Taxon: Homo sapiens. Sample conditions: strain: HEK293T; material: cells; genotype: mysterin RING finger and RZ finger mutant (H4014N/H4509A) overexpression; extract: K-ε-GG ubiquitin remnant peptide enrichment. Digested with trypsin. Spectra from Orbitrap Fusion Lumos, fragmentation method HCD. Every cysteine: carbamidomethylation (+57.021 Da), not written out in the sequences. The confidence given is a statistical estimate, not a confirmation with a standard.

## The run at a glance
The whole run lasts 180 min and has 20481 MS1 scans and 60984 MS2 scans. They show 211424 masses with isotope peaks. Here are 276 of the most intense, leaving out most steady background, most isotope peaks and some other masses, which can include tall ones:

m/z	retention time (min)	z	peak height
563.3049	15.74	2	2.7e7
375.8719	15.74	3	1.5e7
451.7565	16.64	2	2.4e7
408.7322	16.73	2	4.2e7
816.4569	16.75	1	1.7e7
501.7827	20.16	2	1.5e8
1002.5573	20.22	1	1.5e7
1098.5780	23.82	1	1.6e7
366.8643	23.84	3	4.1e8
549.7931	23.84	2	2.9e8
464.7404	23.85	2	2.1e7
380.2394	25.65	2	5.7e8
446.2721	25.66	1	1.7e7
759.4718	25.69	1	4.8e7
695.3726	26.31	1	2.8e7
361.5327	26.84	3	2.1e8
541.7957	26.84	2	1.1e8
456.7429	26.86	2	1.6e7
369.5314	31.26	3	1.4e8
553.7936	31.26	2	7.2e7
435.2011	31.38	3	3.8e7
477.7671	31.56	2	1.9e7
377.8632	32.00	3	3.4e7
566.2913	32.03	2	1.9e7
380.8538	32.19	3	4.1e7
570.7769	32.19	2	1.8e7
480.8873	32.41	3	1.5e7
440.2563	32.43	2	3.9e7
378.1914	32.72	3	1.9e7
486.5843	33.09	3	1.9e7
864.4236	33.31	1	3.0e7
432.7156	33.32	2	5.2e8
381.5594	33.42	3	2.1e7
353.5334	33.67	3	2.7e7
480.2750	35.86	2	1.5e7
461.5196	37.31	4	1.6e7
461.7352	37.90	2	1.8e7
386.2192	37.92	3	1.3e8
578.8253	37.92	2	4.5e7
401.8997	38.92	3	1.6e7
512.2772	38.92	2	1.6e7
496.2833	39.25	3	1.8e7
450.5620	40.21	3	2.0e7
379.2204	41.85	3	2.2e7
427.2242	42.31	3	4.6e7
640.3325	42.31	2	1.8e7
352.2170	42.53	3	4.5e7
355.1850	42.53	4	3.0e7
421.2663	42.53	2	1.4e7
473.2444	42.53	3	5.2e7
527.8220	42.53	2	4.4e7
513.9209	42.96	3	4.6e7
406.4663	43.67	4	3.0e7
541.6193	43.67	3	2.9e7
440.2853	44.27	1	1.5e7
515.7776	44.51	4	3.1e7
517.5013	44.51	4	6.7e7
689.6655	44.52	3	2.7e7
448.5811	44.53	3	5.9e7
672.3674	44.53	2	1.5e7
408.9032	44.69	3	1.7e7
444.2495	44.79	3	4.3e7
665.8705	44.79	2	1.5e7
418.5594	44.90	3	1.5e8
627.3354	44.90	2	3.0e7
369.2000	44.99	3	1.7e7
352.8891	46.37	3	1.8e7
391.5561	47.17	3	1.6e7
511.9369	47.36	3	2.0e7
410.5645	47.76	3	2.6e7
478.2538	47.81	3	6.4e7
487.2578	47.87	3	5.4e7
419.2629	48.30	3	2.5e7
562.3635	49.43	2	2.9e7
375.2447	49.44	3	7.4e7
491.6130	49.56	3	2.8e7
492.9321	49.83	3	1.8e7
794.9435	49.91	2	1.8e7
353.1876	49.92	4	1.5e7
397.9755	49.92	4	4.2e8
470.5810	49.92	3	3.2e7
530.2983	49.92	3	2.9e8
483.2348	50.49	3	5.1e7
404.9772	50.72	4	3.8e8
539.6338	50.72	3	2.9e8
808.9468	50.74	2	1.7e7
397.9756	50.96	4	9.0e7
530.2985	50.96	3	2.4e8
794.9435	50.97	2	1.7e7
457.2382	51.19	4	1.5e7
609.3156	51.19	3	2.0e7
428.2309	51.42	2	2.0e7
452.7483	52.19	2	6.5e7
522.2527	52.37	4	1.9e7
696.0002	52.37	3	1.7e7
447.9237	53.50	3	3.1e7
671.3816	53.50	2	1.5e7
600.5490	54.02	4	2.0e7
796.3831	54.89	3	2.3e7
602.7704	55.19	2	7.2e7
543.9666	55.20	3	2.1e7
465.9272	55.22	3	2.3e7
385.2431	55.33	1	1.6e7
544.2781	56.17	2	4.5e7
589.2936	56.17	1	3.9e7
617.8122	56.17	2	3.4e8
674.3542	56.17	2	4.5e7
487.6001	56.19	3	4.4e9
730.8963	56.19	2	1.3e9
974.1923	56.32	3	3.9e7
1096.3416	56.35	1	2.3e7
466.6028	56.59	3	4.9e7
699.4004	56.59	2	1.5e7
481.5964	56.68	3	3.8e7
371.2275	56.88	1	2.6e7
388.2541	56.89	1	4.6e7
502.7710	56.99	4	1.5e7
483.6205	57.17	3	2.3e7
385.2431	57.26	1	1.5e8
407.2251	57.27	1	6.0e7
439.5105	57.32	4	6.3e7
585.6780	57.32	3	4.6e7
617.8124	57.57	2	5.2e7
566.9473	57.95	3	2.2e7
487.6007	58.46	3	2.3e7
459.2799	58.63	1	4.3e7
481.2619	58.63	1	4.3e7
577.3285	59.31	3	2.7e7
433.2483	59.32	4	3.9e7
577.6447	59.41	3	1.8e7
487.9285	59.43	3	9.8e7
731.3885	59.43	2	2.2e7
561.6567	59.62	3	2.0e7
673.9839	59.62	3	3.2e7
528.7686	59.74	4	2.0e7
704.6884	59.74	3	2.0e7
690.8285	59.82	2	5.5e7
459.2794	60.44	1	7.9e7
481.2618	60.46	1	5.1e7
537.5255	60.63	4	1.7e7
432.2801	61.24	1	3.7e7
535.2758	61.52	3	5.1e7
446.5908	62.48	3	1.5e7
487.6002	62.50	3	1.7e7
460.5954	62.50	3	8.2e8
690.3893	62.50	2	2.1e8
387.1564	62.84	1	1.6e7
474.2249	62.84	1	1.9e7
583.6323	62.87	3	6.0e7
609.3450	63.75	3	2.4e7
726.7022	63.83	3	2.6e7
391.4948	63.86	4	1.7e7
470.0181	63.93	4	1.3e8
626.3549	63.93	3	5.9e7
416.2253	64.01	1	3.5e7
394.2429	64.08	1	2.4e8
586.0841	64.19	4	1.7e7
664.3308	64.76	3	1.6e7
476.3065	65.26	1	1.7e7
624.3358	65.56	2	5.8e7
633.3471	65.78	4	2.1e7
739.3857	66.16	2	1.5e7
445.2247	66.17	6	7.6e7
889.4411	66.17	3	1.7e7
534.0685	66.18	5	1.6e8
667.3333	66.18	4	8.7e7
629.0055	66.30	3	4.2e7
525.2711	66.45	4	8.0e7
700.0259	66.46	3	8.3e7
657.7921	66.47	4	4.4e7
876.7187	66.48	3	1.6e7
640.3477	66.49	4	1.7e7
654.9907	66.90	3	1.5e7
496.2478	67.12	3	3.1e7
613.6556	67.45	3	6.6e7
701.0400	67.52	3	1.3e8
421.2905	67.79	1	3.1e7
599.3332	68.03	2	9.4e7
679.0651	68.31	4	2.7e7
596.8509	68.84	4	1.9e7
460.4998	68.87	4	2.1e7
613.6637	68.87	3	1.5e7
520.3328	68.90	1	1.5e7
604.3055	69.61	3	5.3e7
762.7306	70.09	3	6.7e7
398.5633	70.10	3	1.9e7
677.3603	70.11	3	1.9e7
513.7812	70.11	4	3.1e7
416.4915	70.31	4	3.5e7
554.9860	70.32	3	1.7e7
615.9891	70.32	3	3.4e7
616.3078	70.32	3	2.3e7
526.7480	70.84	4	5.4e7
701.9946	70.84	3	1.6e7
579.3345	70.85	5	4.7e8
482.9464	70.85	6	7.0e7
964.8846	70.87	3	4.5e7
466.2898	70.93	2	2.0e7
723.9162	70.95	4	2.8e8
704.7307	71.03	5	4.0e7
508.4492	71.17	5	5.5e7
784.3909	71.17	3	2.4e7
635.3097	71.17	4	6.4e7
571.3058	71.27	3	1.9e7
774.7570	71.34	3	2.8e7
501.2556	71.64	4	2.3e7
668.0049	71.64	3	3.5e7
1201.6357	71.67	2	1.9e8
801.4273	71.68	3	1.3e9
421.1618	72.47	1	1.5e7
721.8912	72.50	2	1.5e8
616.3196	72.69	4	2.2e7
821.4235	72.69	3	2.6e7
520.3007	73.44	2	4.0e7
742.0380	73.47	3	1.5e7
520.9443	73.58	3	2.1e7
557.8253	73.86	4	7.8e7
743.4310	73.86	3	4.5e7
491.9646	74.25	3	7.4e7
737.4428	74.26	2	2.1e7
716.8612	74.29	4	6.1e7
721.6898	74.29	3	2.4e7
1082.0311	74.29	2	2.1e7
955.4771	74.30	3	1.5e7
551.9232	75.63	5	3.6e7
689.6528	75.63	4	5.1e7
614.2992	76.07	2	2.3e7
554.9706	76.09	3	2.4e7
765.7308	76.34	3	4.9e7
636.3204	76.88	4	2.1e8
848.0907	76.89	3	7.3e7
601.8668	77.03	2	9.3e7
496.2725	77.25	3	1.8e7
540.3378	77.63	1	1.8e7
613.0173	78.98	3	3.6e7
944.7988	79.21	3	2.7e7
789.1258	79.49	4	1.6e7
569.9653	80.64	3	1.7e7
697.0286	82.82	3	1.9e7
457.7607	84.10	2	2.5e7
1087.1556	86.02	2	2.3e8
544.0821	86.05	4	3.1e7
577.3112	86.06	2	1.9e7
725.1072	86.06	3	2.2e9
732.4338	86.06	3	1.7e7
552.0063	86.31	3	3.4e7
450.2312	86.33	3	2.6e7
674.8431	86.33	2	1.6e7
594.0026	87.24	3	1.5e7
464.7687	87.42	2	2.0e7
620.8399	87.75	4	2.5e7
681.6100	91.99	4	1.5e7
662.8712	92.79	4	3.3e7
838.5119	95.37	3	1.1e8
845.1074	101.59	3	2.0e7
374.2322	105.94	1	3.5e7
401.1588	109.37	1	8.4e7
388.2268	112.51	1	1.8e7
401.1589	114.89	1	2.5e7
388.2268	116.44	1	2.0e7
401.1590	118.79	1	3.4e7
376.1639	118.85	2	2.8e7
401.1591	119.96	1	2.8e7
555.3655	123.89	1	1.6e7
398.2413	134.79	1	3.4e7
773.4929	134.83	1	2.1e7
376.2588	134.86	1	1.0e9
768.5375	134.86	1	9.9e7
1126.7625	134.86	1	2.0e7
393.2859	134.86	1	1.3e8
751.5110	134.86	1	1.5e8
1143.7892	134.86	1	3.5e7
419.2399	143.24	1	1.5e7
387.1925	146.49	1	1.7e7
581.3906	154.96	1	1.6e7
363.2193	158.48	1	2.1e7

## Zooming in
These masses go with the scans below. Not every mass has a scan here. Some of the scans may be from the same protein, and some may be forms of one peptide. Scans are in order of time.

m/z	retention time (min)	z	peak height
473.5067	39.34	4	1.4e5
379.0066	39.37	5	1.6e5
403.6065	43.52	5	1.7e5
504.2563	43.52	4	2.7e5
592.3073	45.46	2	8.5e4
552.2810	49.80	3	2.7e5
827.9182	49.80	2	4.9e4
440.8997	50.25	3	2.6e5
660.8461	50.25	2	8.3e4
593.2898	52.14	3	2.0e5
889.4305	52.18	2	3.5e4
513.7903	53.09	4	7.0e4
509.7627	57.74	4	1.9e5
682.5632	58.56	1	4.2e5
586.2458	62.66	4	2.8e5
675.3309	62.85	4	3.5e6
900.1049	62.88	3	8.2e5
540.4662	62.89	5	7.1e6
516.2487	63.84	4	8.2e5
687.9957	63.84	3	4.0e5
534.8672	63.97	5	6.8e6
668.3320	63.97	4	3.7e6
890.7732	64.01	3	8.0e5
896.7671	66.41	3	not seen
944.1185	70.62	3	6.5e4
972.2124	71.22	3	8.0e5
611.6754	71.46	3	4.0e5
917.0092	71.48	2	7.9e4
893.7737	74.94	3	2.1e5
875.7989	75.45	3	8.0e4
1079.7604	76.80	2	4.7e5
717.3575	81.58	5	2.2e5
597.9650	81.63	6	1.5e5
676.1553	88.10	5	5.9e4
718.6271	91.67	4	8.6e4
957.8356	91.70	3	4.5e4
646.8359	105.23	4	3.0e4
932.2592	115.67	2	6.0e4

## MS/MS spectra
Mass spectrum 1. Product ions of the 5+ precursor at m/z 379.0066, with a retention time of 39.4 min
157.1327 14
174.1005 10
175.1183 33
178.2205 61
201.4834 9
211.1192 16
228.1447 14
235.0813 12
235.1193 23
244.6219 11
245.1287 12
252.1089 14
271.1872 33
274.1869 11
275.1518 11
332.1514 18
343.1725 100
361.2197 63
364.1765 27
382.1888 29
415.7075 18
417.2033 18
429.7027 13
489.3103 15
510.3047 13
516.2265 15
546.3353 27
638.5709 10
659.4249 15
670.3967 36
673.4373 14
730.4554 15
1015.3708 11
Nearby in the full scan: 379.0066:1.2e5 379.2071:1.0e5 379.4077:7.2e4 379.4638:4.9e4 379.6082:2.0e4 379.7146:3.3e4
Proposed peptide: ARDPHSGHFVALK(+114.04)SVR
Confidence: strong
Source protein: Cyclin-dependent kinase 4 (CDK4, P11802)
Peak labels: {"y1": 175.1183, "b2-NH3": 211.1192, "b2": 228.1447, "y2": 274.1869, "b3": 343.1725, "y3": 361.2197, "b8++": 429.7027}

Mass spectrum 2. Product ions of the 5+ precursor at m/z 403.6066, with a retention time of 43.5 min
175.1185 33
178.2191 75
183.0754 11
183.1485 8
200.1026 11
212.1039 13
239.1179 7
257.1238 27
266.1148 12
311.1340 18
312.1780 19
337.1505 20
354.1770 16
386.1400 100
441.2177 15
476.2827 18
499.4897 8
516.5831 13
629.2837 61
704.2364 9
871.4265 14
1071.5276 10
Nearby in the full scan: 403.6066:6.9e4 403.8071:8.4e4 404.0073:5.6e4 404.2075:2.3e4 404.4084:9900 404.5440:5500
Proposed peptide: AQGPLPNQHSLK(+114.04)GMEHR
Confidence: very strong
Source protein: Angiomotin (AMOT, Q4VCS5)
Peak labels: {"y1": 175.1185, "b2-NH3": 183.0754, "b2": 200.1026, "internal PN": 212.1039, "b3-H2O": 239.1179, "b3": 257.1238, "y2": 312.1780, "b4-NH3": 337.1505, "b4": 354.1770, "y3": 441.2177, "y12+++": 516.5831, "y5": 629.2837, "y6": 871.4265, "y8": 1071.5276}

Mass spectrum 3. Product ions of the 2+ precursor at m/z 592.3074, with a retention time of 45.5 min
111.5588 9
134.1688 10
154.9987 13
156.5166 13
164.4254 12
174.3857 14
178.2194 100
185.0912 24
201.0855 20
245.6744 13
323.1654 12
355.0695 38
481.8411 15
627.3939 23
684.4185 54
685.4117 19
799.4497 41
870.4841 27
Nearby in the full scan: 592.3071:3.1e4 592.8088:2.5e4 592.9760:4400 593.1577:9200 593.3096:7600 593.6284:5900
Proposed peptide: (+42.01)-AAEADGPLK(+114.04)R
Confidence: very strong
Source protein: Mannose-P-dolichol utilization defect 1 protein (MPDU1, O75352)
Peak labels: {"b2": 185.0912, "y4": 627.3939, "y5": 684.4185, "y6": 799.4497, "y7": 870.4841}

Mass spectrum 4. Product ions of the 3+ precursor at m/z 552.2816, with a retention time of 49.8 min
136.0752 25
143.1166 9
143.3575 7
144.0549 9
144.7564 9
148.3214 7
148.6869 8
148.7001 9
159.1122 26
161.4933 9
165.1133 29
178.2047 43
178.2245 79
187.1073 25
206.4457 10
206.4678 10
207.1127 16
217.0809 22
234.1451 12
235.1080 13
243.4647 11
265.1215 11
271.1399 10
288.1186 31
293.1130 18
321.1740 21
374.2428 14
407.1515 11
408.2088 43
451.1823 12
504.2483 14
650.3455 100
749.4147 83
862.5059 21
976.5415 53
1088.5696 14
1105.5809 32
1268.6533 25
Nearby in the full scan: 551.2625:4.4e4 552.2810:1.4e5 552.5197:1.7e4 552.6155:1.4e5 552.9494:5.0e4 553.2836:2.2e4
Proposed peptide: VSEAYENLVK(+114.04)SSSK
Confidence: very strong
Source protein: Angiomotin (AMOT, Q4VCS5)
Peak labels: {"imm(Y)": 136.0752, "a2": 159.1122, "b2": 187.1073, "internal AY-CO": 207.1127, "internal SE": 217.0809, "y2": 234.1451, "internal AY": 235.1080, "internal SEA": 288.1186, "internal YE": 293.1130, "y3": 321.1740, "y4": 408.2088, "internal SEAY": 451.1823, "y5": 650.3455, "y6": 749.4147, "y7": 862.5059, "y8": 976.5415, "y9": 1105.5809, "y10": 1268.6533}

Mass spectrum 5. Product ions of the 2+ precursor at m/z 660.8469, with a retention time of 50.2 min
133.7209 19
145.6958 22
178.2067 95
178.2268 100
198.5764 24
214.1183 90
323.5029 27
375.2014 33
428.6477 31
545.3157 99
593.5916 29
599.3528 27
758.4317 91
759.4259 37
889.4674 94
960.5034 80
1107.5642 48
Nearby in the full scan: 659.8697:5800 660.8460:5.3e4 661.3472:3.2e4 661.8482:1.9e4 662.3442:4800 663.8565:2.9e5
Proposed peptide: VNFAMNVGK(+114.04)AR
Confidence: very strong
Source protein: Pyruvate kinase PKM (PKM, P14618)
Peak labels: {"b2": 214.1183, "y4": 545.3157, "y6": 758.4317, "y7": 889.4674, "y8": 960.5034, "y9": 1107.5642}

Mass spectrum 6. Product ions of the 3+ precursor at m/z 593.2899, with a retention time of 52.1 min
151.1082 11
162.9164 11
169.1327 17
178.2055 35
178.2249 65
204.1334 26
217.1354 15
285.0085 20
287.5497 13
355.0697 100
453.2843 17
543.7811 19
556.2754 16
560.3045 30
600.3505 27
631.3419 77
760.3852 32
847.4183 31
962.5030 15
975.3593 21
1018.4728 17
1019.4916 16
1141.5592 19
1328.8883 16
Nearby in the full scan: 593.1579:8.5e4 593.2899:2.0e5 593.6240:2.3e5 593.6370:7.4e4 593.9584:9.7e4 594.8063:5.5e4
Proposed peptide: K(+114.04)PLFCGNSEADQLGK
Confidence: very strong
Source protein: Cyclin-dependent kinase 4 (CDK4, P11802)
Peak labels: {"y2": 204.1334, "b3": 453.2843, "y5": 560.3045, "b4": 600.3505, "y6": 631.3419, "b5": 760.3852, "y8": 847.4183, "b8": 1018.4728}

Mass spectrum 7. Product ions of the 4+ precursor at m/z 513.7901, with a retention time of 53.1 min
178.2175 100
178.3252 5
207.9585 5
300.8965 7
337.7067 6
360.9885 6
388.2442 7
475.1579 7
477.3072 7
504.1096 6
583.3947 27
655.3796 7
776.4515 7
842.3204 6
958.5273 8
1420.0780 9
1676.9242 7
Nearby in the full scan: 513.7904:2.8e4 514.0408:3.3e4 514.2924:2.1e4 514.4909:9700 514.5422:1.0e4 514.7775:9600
Proposed peptide: MGIAQK(+114.04)ENINQKPVVLR
Confidence: moderate
Other candidates: MGIAQKENINQK(+114.04)PVVLR (very weak)
Source protein: DnaJ homolog subfamily C member 13 (DNAJC13, O75165)
Peak labels under the best match: {"y8++": 477.3072, "y5": 583.3947, "y11++": 655.3796, "y12++": 776.4515}

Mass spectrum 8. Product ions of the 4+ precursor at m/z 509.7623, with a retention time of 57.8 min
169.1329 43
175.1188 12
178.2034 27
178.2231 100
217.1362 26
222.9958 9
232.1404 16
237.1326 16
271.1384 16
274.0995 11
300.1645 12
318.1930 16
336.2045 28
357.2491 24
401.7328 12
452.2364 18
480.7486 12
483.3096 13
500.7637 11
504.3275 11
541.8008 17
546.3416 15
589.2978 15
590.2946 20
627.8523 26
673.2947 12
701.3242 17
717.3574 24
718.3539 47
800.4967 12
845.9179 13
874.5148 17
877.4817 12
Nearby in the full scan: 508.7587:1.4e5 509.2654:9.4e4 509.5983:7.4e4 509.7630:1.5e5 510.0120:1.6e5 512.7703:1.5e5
Proposed peptide: LMTGDTYTAHAGAK(+114.04)FPIK
Confidence: strong
Source protein: Tyrosine-protein kinase ABL2 (ABL2, P42684) (or a close relative)
Peak labels: {"a2": 217.1362, "y3": 357.2491, "y4": 504.3275, "y9++": 541.8008, "y11++": 627.8523, "y15++": 845.9179, "y7": 874.5148}

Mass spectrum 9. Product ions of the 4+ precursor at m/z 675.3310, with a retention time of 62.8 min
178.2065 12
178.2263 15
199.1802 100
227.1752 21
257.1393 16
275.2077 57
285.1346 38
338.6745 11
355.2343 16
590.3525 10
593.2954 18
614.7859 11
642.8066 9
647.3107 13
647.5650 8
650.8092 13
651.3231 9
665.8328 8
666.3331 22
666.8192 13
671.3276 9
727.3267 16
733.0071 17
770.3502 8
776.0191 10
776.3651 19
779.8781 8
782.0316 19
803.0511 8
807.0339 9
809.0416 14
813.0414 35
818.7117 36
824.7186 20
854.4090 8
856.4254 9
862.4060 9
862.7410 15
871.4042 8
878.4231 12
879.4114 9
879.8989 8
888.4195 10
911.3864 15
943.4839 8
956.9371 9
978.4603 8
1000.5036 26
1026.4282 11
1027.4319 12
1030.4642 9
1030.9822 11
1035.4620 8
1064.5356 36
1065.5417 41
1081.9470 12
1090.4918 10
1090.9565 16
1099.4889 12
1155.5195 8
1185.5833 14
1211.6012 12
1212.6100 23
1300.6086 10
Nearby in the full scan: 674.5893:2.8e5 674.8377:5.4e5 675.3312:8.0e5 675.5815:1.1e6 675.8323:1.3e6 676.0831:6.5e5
Proposed peptide: LIQFHFHW(+31.99)GSLDGQGSEHTVDKK
Confidence: strong
Source protein: Carbonic anhydrase 2 (CA2, P00918)
Peak labels: {"a2": 199.1802, "b2": 227.1752, "internal FH-CO": 257.1393, "y2": 275.2077, "internal FH": 285.1346, "b3": 355.2343, "y5": 590.3525, "y11++": 593.2954, "y12++": 650.8092, "y19+++": 733.0071, "y20+++": 782.0316, "y21+++": 824.7186, "y22+++": 862.4060, "y22+++ iso1": 862.7410, "b15++": 878.4231, "y16-H2O++": 879.4114, "y16-NH3++": 879.8989, "y16++": 888.4195, "y8": 943.4839, "y17++": 956.9371, "y9": 1000.5036, "y18++": 1030.4642, "y19-NH3++": 1090.4918, "y11": 1185.5833, "y12": 1300.6086}

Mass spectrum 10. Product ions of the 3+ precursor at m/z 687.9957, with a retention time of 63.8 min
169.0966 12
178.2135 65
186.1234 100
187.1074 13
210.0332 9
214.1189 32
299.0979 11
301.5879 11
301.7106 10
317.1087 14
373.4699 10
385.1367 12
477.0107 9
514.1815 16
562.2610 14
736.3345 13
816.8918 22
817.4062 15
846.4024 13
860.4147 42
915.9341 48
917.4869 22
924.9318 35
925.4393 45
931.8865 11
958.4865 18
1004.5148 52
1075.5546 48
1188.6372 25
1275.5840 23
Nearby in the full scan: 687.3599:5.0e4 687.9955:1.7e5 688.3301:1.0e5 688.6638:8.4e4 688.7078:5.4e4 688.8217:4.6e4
Proposed peptide: NVESGEEELASK(+114.04)LDHYK
Confidence: very strong
Source protein: Serine/threonine-protein phosphatase PGAM5, mitochondrial (PGAM5, Q96HS1)
Peak labels: {"a2": 186.1234, "b2": 214.1189, "y4": 562.2610, "y13++": 816.8918, "y14++": 860.4147, "y15-H2O++": 915.9341, "y6": 917.4869, "y15++": 924.9318, "y15++ iso1": 925.4393, "y7": 1004.5148, "y8": 1075.5546, "y9": 1188.6372}

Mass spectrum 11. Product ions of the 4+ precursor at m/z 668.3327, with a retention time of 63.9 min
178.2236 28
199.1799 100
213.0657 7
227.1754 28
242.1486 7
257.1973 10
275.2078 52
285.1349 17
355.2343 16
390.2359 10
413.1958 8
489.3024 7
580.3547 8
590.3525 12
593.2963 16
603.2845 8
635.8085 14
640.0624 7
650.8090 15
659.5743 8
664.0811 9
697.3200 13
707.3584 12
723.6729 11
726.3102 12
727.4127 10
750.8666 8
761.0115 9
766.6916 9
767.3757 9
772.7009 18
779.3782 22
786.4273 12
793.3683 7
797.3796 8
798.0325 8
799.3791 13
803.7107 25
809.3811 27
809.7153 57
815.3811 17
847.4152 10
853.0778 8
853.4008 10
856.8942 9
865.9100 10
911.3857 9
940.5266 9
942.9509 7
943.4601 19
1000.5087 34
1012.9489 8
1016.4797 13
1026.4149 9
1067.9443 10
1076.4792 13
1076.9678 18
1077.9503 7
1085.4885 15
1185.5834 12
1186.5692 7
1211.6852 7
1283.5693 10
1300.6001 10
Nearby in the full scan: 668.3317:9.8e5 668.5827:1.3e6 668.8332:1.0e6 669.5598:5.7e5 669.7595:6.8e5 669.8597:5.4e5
Compared with scan 9, the neutral mass is about 27.99 Da lighter. The peaks in common include scan 9's b3, y2, y5, y9, y11, y11++, y12 and y12++. Shifted by that mass, divided by the ion's charge: scan 9's y17++ to 942.9509, y18++ to 1016.4797, y19+++ to 723.6729, y20+++ to 772.7009, y21+++ to 815.3811.
Proposed peptide: LIQFHFHW(+3.99)GSLDGQGSEHTVDKK
Confidence: strong
Source protein: Carbonic anhydrase 2 (CA2, P00918)
Peak labels: {"a2": 199.1799, "b2": 227.1754, "internal IQ": 242.1486, "y2-H2O": 257.1973, "y2": 275.2078, "internal FH": 285.1349, "b3": 355.2343, "y3": 390.2359, "internal QFH": 413.1958, "y4": 489.3024, "y5": 590.3525, "y11++": 593.2963, "y22++++": 640.0624, "y12++": 650.8090, "parent-NH3++++": 664.0811, "y13++": 707.3584, "y19+++": 723.6729, "y6": 727.4127, "y14++": 750.8666, "y20+++": 772.7009, "y15++": 779.3782, "b6": 786.4273, "b21+++": 799.3791, "y21+++": 815.3811, "y22+++": 853.0778, "y16-NH3++": 865.9100, "y17++": 942.9509, "y9": 1000.5087, "y18++": 1016.4797, "y19-NH3++": 1076.4792, "y11": 1185.5834, "y12-NH3": 1283.5693, "y12": 1300.6001}

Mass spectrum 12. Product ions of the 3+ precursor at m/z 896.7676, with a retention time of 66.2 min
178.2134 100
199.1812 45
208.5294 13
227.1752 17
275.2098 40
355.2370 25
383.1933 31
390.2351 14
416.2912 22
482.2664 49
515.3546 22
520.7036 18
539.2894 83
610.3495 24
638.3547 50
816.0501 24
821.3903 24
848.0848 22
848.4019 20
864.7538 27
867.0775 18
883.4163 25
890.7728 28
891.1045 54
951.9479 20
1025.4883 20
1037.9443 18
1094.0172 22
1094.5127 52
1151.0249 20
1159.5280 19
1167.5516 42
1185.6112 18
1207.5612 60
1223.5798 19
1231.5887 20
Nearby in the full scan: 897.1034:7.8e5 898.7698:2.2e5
Proposed peptide: LIQFHFHWGSLDGQGSEHTVDKK with a sodium ion in place of a proton (+21.982 Da); the site is not settled
Confidence: weak
Source protein: Carbonic anhydrase 2 (CA2, P00918), if the peptide is right
Peak labels: {"a2": 199.1812, "b2": 227.1752, "y2": 275.2098, "b3": 355.2370, "y3": 390.2351, "y21+++": 821.3903, "y16++": 883.4163, "parent-H2O+++": 890.7728, "parent-NH3+++": 891.1045, "y17++": 951.9479, "y18++": 1025.4883, "y19++": 1094.0172, "y19++ iso1": 1094.5127, "y20++": 1167.5516, "y11": 1207.5612, "y21++": 1231.5887}

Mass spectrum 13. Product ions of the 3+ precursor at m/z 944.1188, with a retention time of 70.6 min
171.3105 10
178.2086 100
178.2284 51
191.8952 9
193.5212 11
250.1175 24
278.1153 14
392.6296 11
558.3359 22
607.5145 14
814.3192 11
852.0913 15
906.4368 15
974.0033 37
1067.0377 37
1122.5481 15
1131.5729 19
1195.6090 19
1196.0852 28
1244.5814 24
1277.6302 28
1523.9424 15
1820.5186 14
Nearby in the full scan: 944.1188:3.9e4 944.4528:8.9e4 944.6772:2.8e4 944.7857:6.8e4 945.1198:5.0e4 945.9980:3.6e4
Proposed peptide: NYYEQWGK(+114.04)LTDCVVMRDPASKR
Confidence: weak
Source protein: Heterogeneous nuclear ribonucleoproteins A2/B1 (HNRNPA2B1, P22626), if the peptide is right
Peak labels: {"a2": 250.1175, "b2": 278.1153, "y5": 558.3359, "y16++": 974.0033, "y17++": 1067.0377, "y18-NH3++": 1122.5481, "y19++": 1195.6090}

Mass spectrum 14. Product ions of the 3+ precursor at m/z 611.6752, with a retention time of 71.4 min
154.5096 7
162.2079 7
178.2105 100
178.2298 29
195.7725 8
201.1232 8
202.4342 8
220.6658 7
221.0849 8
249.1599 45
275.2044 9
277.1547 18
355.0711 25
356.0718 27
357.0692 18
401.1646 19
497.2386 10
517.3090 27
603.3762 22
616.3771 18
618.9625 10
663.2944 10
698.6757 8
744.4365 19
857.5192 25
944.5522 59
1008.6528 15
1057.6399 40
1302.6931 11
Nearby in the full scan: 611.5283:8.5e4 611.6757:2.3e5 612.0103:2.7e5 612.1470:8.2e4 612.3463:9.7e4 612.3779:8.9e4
Proposed peptide: IYVDDGLISLQVK(+114.04)QK
Confidence: strong
Source protein: Pyruvate kinase PKM (PKM, P14618)
Peak labels: {"internal IS": 201.1232, "a2": 249.1599, "b2": 277.1547, "internal DDGL": 401.1646, "y3": 517.3090, "y4": 616.3771, "b6": 663.2944, "y5": 744.4365, "y6": 857.5192, "y7": 944.5522, "y8": 1057.6399}

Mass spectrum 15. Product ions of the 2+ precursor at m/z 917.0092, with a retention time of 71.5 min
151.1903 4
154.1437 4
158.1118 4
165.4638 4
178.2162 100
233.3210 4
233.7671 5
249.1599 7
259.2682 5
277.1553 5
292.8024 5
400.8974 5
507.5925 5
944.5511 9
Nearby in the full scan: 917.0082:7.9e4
Proposed peptide: IYVDDGLISLQVK(+114.04)QK
Confidence: weak
Source protein: Pyruvate kinase PKM (PKM, P14618), if the peptide is right
Peak labels: {"a2": 249.1599, "b2": 277.1553, "y7": 944.5511}

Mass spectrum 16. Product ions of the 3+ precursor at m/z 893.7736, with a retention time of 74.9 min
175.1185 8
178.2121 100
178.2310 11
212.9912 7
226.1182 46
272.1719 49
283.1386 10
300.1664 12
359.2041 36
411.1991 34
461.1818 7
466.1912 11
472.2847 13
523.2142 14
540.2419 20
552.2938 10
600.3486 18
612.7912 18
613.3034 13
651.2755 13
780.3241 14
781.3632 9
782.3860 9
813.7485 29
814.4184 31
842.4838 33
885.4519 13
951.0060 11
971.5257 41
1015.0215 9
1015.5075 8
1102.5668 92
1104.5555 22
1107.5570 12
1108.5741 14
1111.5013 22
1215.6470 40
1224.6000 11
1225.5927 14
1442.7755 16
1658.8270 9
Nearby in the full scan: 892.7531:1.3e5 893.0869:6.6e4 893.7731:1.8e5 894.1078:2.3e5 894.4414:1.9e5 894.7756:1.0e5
Proposed peptide: (-17.03)-QEPQGQEIQSENLIMEK(+114.04)QLSPR
Confidence: very strong
Source protein: Angiomotin (AMOT, Q4VCS5)
Peak labels: {"y1": 175.1185, "internal PQ": 226.1182, "y2": 272.1719, "internal PQG": 283.1386, "y3": 359.2041, "internal PQGQ": 411.1991, "b4": 466.1912, "y4": 472.2847, "b5": 523.2142, "internal PQGQE": 540.2419, "y5": 600.3486, "b6": 651.2755, "b7": 780.3241, "y20+++": 813.7485, "y6": 842.4838, "y14-NH3++": 885.4519, "y7": 971.5257, "y16++": 1015.0215, "y8": 1102.5668, "y18++": 1107.5570, "y9": 1215.6470, "y11": 1442.7755}

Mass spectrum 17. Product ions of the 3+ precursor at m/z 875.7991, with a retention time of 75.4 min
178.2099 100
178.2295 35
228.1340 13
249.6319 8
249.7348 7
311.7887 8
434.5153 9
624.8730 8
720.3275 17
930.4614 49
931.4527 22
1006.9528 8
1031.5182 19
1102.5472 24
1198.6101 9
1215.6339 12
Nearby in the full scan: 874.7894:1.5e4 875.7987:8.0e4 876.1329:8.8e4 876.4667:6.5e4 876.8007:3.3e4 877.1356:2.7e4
Proposed peptide: VQELEK(+114.04)QQVTILATPLPEESMK
Confidence: strong
Source protein: Syntaxin-4 (STX4, Q12846)
Peak labels: {"b2": 228.1340, "y6": 720.3275, "y8": 930.4614, "y9": 1031.5182, "y10": 1102.5472, "y11-NH3": 1198.6101, "y11": 1215.6339}

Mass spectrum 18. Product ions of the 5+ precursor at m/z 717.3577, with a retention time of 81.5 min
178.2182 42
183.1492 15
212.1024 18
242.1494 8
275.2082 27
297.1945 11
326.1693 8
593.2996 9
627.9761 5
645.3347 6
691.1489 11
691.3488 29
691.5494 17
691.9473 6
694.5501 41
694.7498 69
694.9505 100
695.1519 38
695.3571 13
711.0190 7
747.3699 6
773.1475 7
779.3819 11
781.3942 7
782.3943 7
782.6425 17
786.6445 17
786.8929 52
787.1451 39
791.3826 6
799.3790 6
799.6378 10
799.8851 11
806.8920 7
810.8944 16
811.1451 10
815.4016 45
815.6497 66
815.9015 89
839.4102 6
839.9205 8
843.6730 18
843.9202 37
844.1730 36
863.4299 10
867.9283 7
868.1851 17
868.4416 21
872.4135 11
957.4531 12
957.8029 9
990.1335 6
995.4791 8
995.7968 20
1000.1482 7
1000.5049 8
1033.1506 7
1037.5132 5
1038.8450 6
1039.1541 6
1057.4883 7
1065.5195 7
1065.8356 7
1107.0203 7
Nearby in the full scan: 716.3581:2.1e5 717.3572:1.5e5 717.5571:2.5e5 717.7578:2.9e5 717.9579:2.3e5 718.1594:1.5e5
Compared with scan 9, this peptide measures about 884.46 Da heavier. The peaks in common include that scan's y2, y9 and y11++.
Proposed peptide: GGPLDGTYRLIQFHFHWGSLDGQGSEHTVDKK
Confidence: weak
Source protein: Carbonic anhydrase 2 (CA2, P00918), if the peptide is right
Peak labels: {"b3": 212.1024, "y2": 275.2082, "y11++": 593.2996, "y30^5": 694.5501, "y30^5 iso1": 694.7498, "y30^5 iso2": 694.9505, "y30^5 iso3": 695.1519, "y15++": 779.3819, "y7-NH3": 839.4102, "y16-H2O++": 863.4299, "y16++": 872.4135, "y9": 1000.5049}

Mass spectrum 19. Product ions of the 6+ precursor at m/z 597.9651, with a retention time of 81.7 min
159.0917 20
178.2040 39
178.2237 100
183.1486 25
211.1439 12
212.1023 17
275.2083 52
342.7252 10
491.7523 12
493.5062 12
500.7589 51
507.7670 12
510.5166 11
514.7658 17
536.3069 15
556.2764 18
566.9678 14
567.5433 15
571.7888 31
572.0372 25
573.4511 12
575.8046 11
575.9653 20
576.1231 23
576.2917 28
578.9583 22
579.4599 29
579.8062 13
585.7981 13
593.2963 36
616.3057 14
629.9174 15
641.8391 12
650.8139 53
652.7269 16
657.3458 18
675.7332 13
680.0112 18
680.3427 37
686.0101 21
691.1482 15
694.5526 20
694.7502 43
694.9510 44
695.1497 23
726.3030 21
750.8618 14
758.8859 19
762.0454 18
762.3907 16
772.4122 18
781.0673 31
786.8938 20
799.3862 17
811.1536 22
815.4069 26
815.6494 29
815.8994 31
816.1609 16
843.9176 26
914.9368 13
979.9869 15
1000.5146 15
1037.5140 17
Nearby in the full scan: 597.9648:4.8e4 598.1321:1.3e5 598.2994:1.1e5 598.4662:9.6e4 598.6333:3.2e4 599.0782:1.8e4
Against scan 9, the neutral mass is about 884.45 Da heavier. Recurring here: that scan's y2, y9, y11++ and y12++.
Proposed peptide: GGPLDGTYRLIQFHFHWGSLDGQGSEHTVDKK
Confidence: weak
Source protein: Carbonic anhydrase 2 (CA2, P00918), if the peptide is right
Peak labels: {"imm(W)": 159.0917, "b3": 212.1023, "y2": 275.2083, "y9-H2O++": 491.7523, "y9++": 500.7589, "y10-NH3++": 556.2764, "y30^6": 578.9583, "y11++": 593.2963, "y12++": 650.8139, "y14++": 750.8618, "y9": 1000.5146}

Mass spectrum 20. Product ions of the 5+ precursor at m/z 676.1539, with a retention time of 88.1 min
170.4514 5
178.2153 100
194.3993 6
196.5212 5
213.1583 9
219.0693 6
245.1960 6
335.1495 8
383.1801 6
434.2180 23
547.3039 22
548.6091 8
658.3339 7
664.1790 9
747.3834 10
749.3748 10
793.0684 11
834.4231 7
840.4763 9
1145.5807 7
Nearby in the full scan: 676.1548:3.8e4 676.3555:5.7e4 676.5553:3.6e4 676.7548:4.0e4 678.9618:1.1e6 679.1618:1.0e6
Proposed peptide: no peptide assigned

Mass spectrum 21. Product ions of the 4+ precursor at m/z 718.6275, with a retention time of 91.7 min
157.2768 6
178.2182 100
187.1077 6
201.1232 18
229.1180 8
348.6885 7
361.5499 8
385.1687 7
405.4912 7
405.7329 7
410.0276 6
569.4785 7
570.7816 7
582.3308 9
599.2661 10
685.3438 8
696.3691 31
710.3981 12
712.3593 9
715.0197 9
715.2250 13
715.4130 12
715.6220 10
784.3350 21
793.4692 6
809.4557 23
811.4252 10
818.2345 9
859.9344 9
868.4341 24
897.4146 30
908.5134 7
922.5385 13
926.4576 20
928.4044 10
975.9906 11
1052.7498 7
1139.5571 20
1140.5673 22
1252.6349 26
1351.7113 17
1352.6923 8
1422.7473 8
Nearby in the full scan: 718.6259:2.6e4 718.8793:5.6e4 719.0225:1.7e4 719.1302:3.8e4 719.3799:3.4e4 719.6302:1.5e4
Proposed peptide: DIKPQNLLVDPDTAVLK(+114.04)LCDFGSAK
Confidence: very strong
Source protein: Glycogen synthase kinase-3 alpha (GSK3A, P49840)
Peak labels: {"a2": 201.1232, "b2": 229.1180, "b6++": 348.6885, "b5": 582.3308, "b6": 696.3691, "y7": 784.3350, "b7": 809.4557, "y15-NH3++": 859.9344, "y15++": 868.4341, "y8": 897.4146, "b8": 922.5385, "y9": 1139.5571, "y9 iso1": 1140.5673, "y10": 1252.6349, "y11": 1351.7113, "y12": 1422.7473}

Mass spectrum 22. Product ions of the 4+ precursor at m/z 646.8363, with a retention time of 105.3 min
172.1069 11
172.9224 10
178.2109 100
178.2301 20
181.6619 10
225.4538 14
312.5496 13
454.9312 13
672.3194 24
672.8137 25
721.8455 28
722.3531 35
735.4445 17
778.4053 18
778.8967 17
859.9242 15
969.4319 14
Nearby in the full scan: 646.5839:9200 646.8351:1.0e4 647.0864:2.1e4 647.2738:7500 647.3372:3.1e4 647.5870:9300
Proposed peptide: DLLVHWCHGAPGVIYMLIQAYK
Confidence: weak
Source protein: Glutathione S-transferase LANCL1 (LANCL1, O43813), if the peptide is right
Peak labels: {"b12++": 672.3194, "b13++": 721.8455, "b13++ iso1": 722.3531, "y6": 735.4445, "b14++": 778.4053, "b15++": 859.9242}

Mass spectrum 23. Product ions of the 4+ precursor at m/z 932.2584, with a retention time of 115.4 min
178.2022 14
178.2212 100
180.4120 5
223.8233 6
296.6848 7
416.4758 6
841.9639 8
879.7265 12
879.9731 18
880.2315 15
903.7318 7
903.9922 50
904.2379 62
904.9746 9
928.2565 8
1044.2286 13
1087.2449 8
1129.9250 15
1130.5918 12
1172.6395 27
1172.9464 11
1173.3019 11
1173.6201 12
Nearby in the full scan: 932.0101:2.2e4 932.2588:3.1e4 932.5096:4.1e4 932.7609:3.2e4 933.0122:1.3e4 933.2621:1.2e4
Proposed peptide: unidentified

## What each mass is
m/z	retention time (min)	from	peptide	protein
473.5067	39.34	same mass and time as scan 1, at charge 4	ARDPHSGHFVALK(+114.04)SVR	CDK4
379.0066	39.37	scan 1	ARDPHSGHFVALK(+114.04)SVR	CDK4
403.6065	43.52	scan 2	AQGPLPNQHSLK(+114.04)GMEHR	AMOT
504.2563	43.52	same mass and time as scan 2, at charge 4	AQGPLPNQHSLK(+114.04)GMEHR	AMOT
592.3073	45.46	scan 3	(+42.01)-AAEADGPLK(+114.04)R	MPDU1
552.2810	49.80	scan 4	VSEAYENLVK(+114.04)SSSK	AMOT
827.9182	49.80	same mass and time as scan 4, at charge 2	VSEAYENLVK(+114.04)SSSK	AMOT
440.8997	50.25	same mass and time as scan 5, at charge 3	VNFAMNVGK(+114.04)AR	PKM
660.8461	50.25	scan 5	VNFAMNVGK(+114.04)AR	PKM
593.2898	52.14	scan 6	K(+114.04)PLFCGNSEADQLGK	CDK4
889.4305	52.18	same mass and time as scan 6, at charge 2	K(+114.04)PLFCGNSEADQLGK	CDK4
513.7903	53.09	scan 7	MGIAQK(+114.04)ENINQKPVVLR (site uncertain)	DNAJC13
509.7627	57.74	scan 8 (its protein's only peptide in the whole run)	LMTGDTYTAHAGAK(+114.04)FPIK	ABL2 (or a close relative) (rests on one peptide)
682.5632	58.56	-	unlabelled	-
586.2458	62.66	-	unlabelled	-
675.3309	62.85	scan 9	LIQFHFHW(+31.99)GSLDGQGSEHTVDKK	CA2
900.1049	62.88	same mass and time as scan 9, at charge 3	LIQFHFHW(+31.99)GSLDGQGSEHTVDKK	CA2
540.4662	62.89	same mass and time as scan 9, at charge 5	LIQFHFHW(+31.99)GSLDGQGSEHTVDKK	CA2
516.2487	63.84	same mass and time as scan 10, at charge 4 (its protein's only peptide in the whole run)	NVESGEEELASK(+114.04)LDHYK	PGAM5 (rests on one peptide)
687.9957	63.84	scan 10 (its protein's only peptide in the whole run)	NVESGEEELASK(+114.04)LDHYK	PGAM5 (rests on one peptide)
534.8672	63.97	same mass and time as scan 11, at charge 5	LIQFHFHW(+3.99)GSLDGQGSEHTVDKK	CA2
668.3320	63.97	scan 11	LIQFHFHW(+3.99)GSLDGQGSEHTVDKK	CA2
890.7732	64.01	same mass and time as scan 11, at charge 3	LIQFHFHW(+3.99)GSLDGQGSEHTVDKK	CA2
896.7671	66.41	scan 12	LIQFHFHWGSLDGQGSEHTVDKK and a sodium ion in place of a proton (+21.982 Da), position not fixed by the fragments (only a guess)	CA2, if the peptide is right
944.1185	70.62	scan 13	NYYEQWGK(+114.04)LTDCVVMRDPASKR (uncertain)	HNRNPA2B1, if the peptide is right
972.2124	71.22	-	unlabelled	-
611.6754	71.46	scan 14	IYVDDGLISLQVK(+114.04)QK	PKM
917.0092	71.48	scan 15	IYVDDGLISLQVK(+114.04)QK (uncertain)	PKM, if the peptide is right
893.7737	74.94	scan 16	(-17.03)-QEPQGQEIQSENLIMEK(+114.04)QLSPR	AMOT
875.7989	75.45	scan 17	VQELEK(+114.04)QQVTILATPLPEESMK	STX4
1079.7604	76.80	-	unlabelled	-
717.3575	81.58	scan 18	GGPLDGTYRLIQFHFHWGSLDGQGSEHTVDKK (uncertain)	CA2, if the peptide is right
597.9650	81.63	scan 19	GGPLDGTYRLIQFHFHWGSLDGQGSEHTVDKK (uncertain)	CA2, if the peptide is right
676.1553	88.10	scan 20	unlabelled	-
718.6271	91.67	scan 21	DIKPQNLLVDPDTAVLK(+114.04)LCDFGSAK	GSK3A
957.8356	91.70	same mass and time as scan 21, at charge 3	DIKPQNLLVDPDTAVLK(+114.04)LCDFGSAK	GSK3A
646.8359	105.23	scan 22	DLLVHWCHGAPGVIYMLIQAYK (uncertain)	LANCL1, if the peptide is right
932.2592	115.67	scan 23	unlabelled	-

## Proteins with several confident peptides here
- Scans 1 and 6: 2 peptides of Cyclin-dependent kinase 4 (CDK4, P11802). These scans cover residues 23-38 and 211-225 of its 303 residues.
- Scans 2, 4 and 16: 3 peptides of Angiomotin (AMOT, Q4VCS5). These scans cover residues 78-99, 220-236 and 472-485 of its 1084 residues.
- Scans 5 and 14: 2 peptides of Pyruvate kinase PKM (PKM, P14618). These scans cover residues 174-188 and 490-500 of its 531 residues. Scan 15 may belong here too.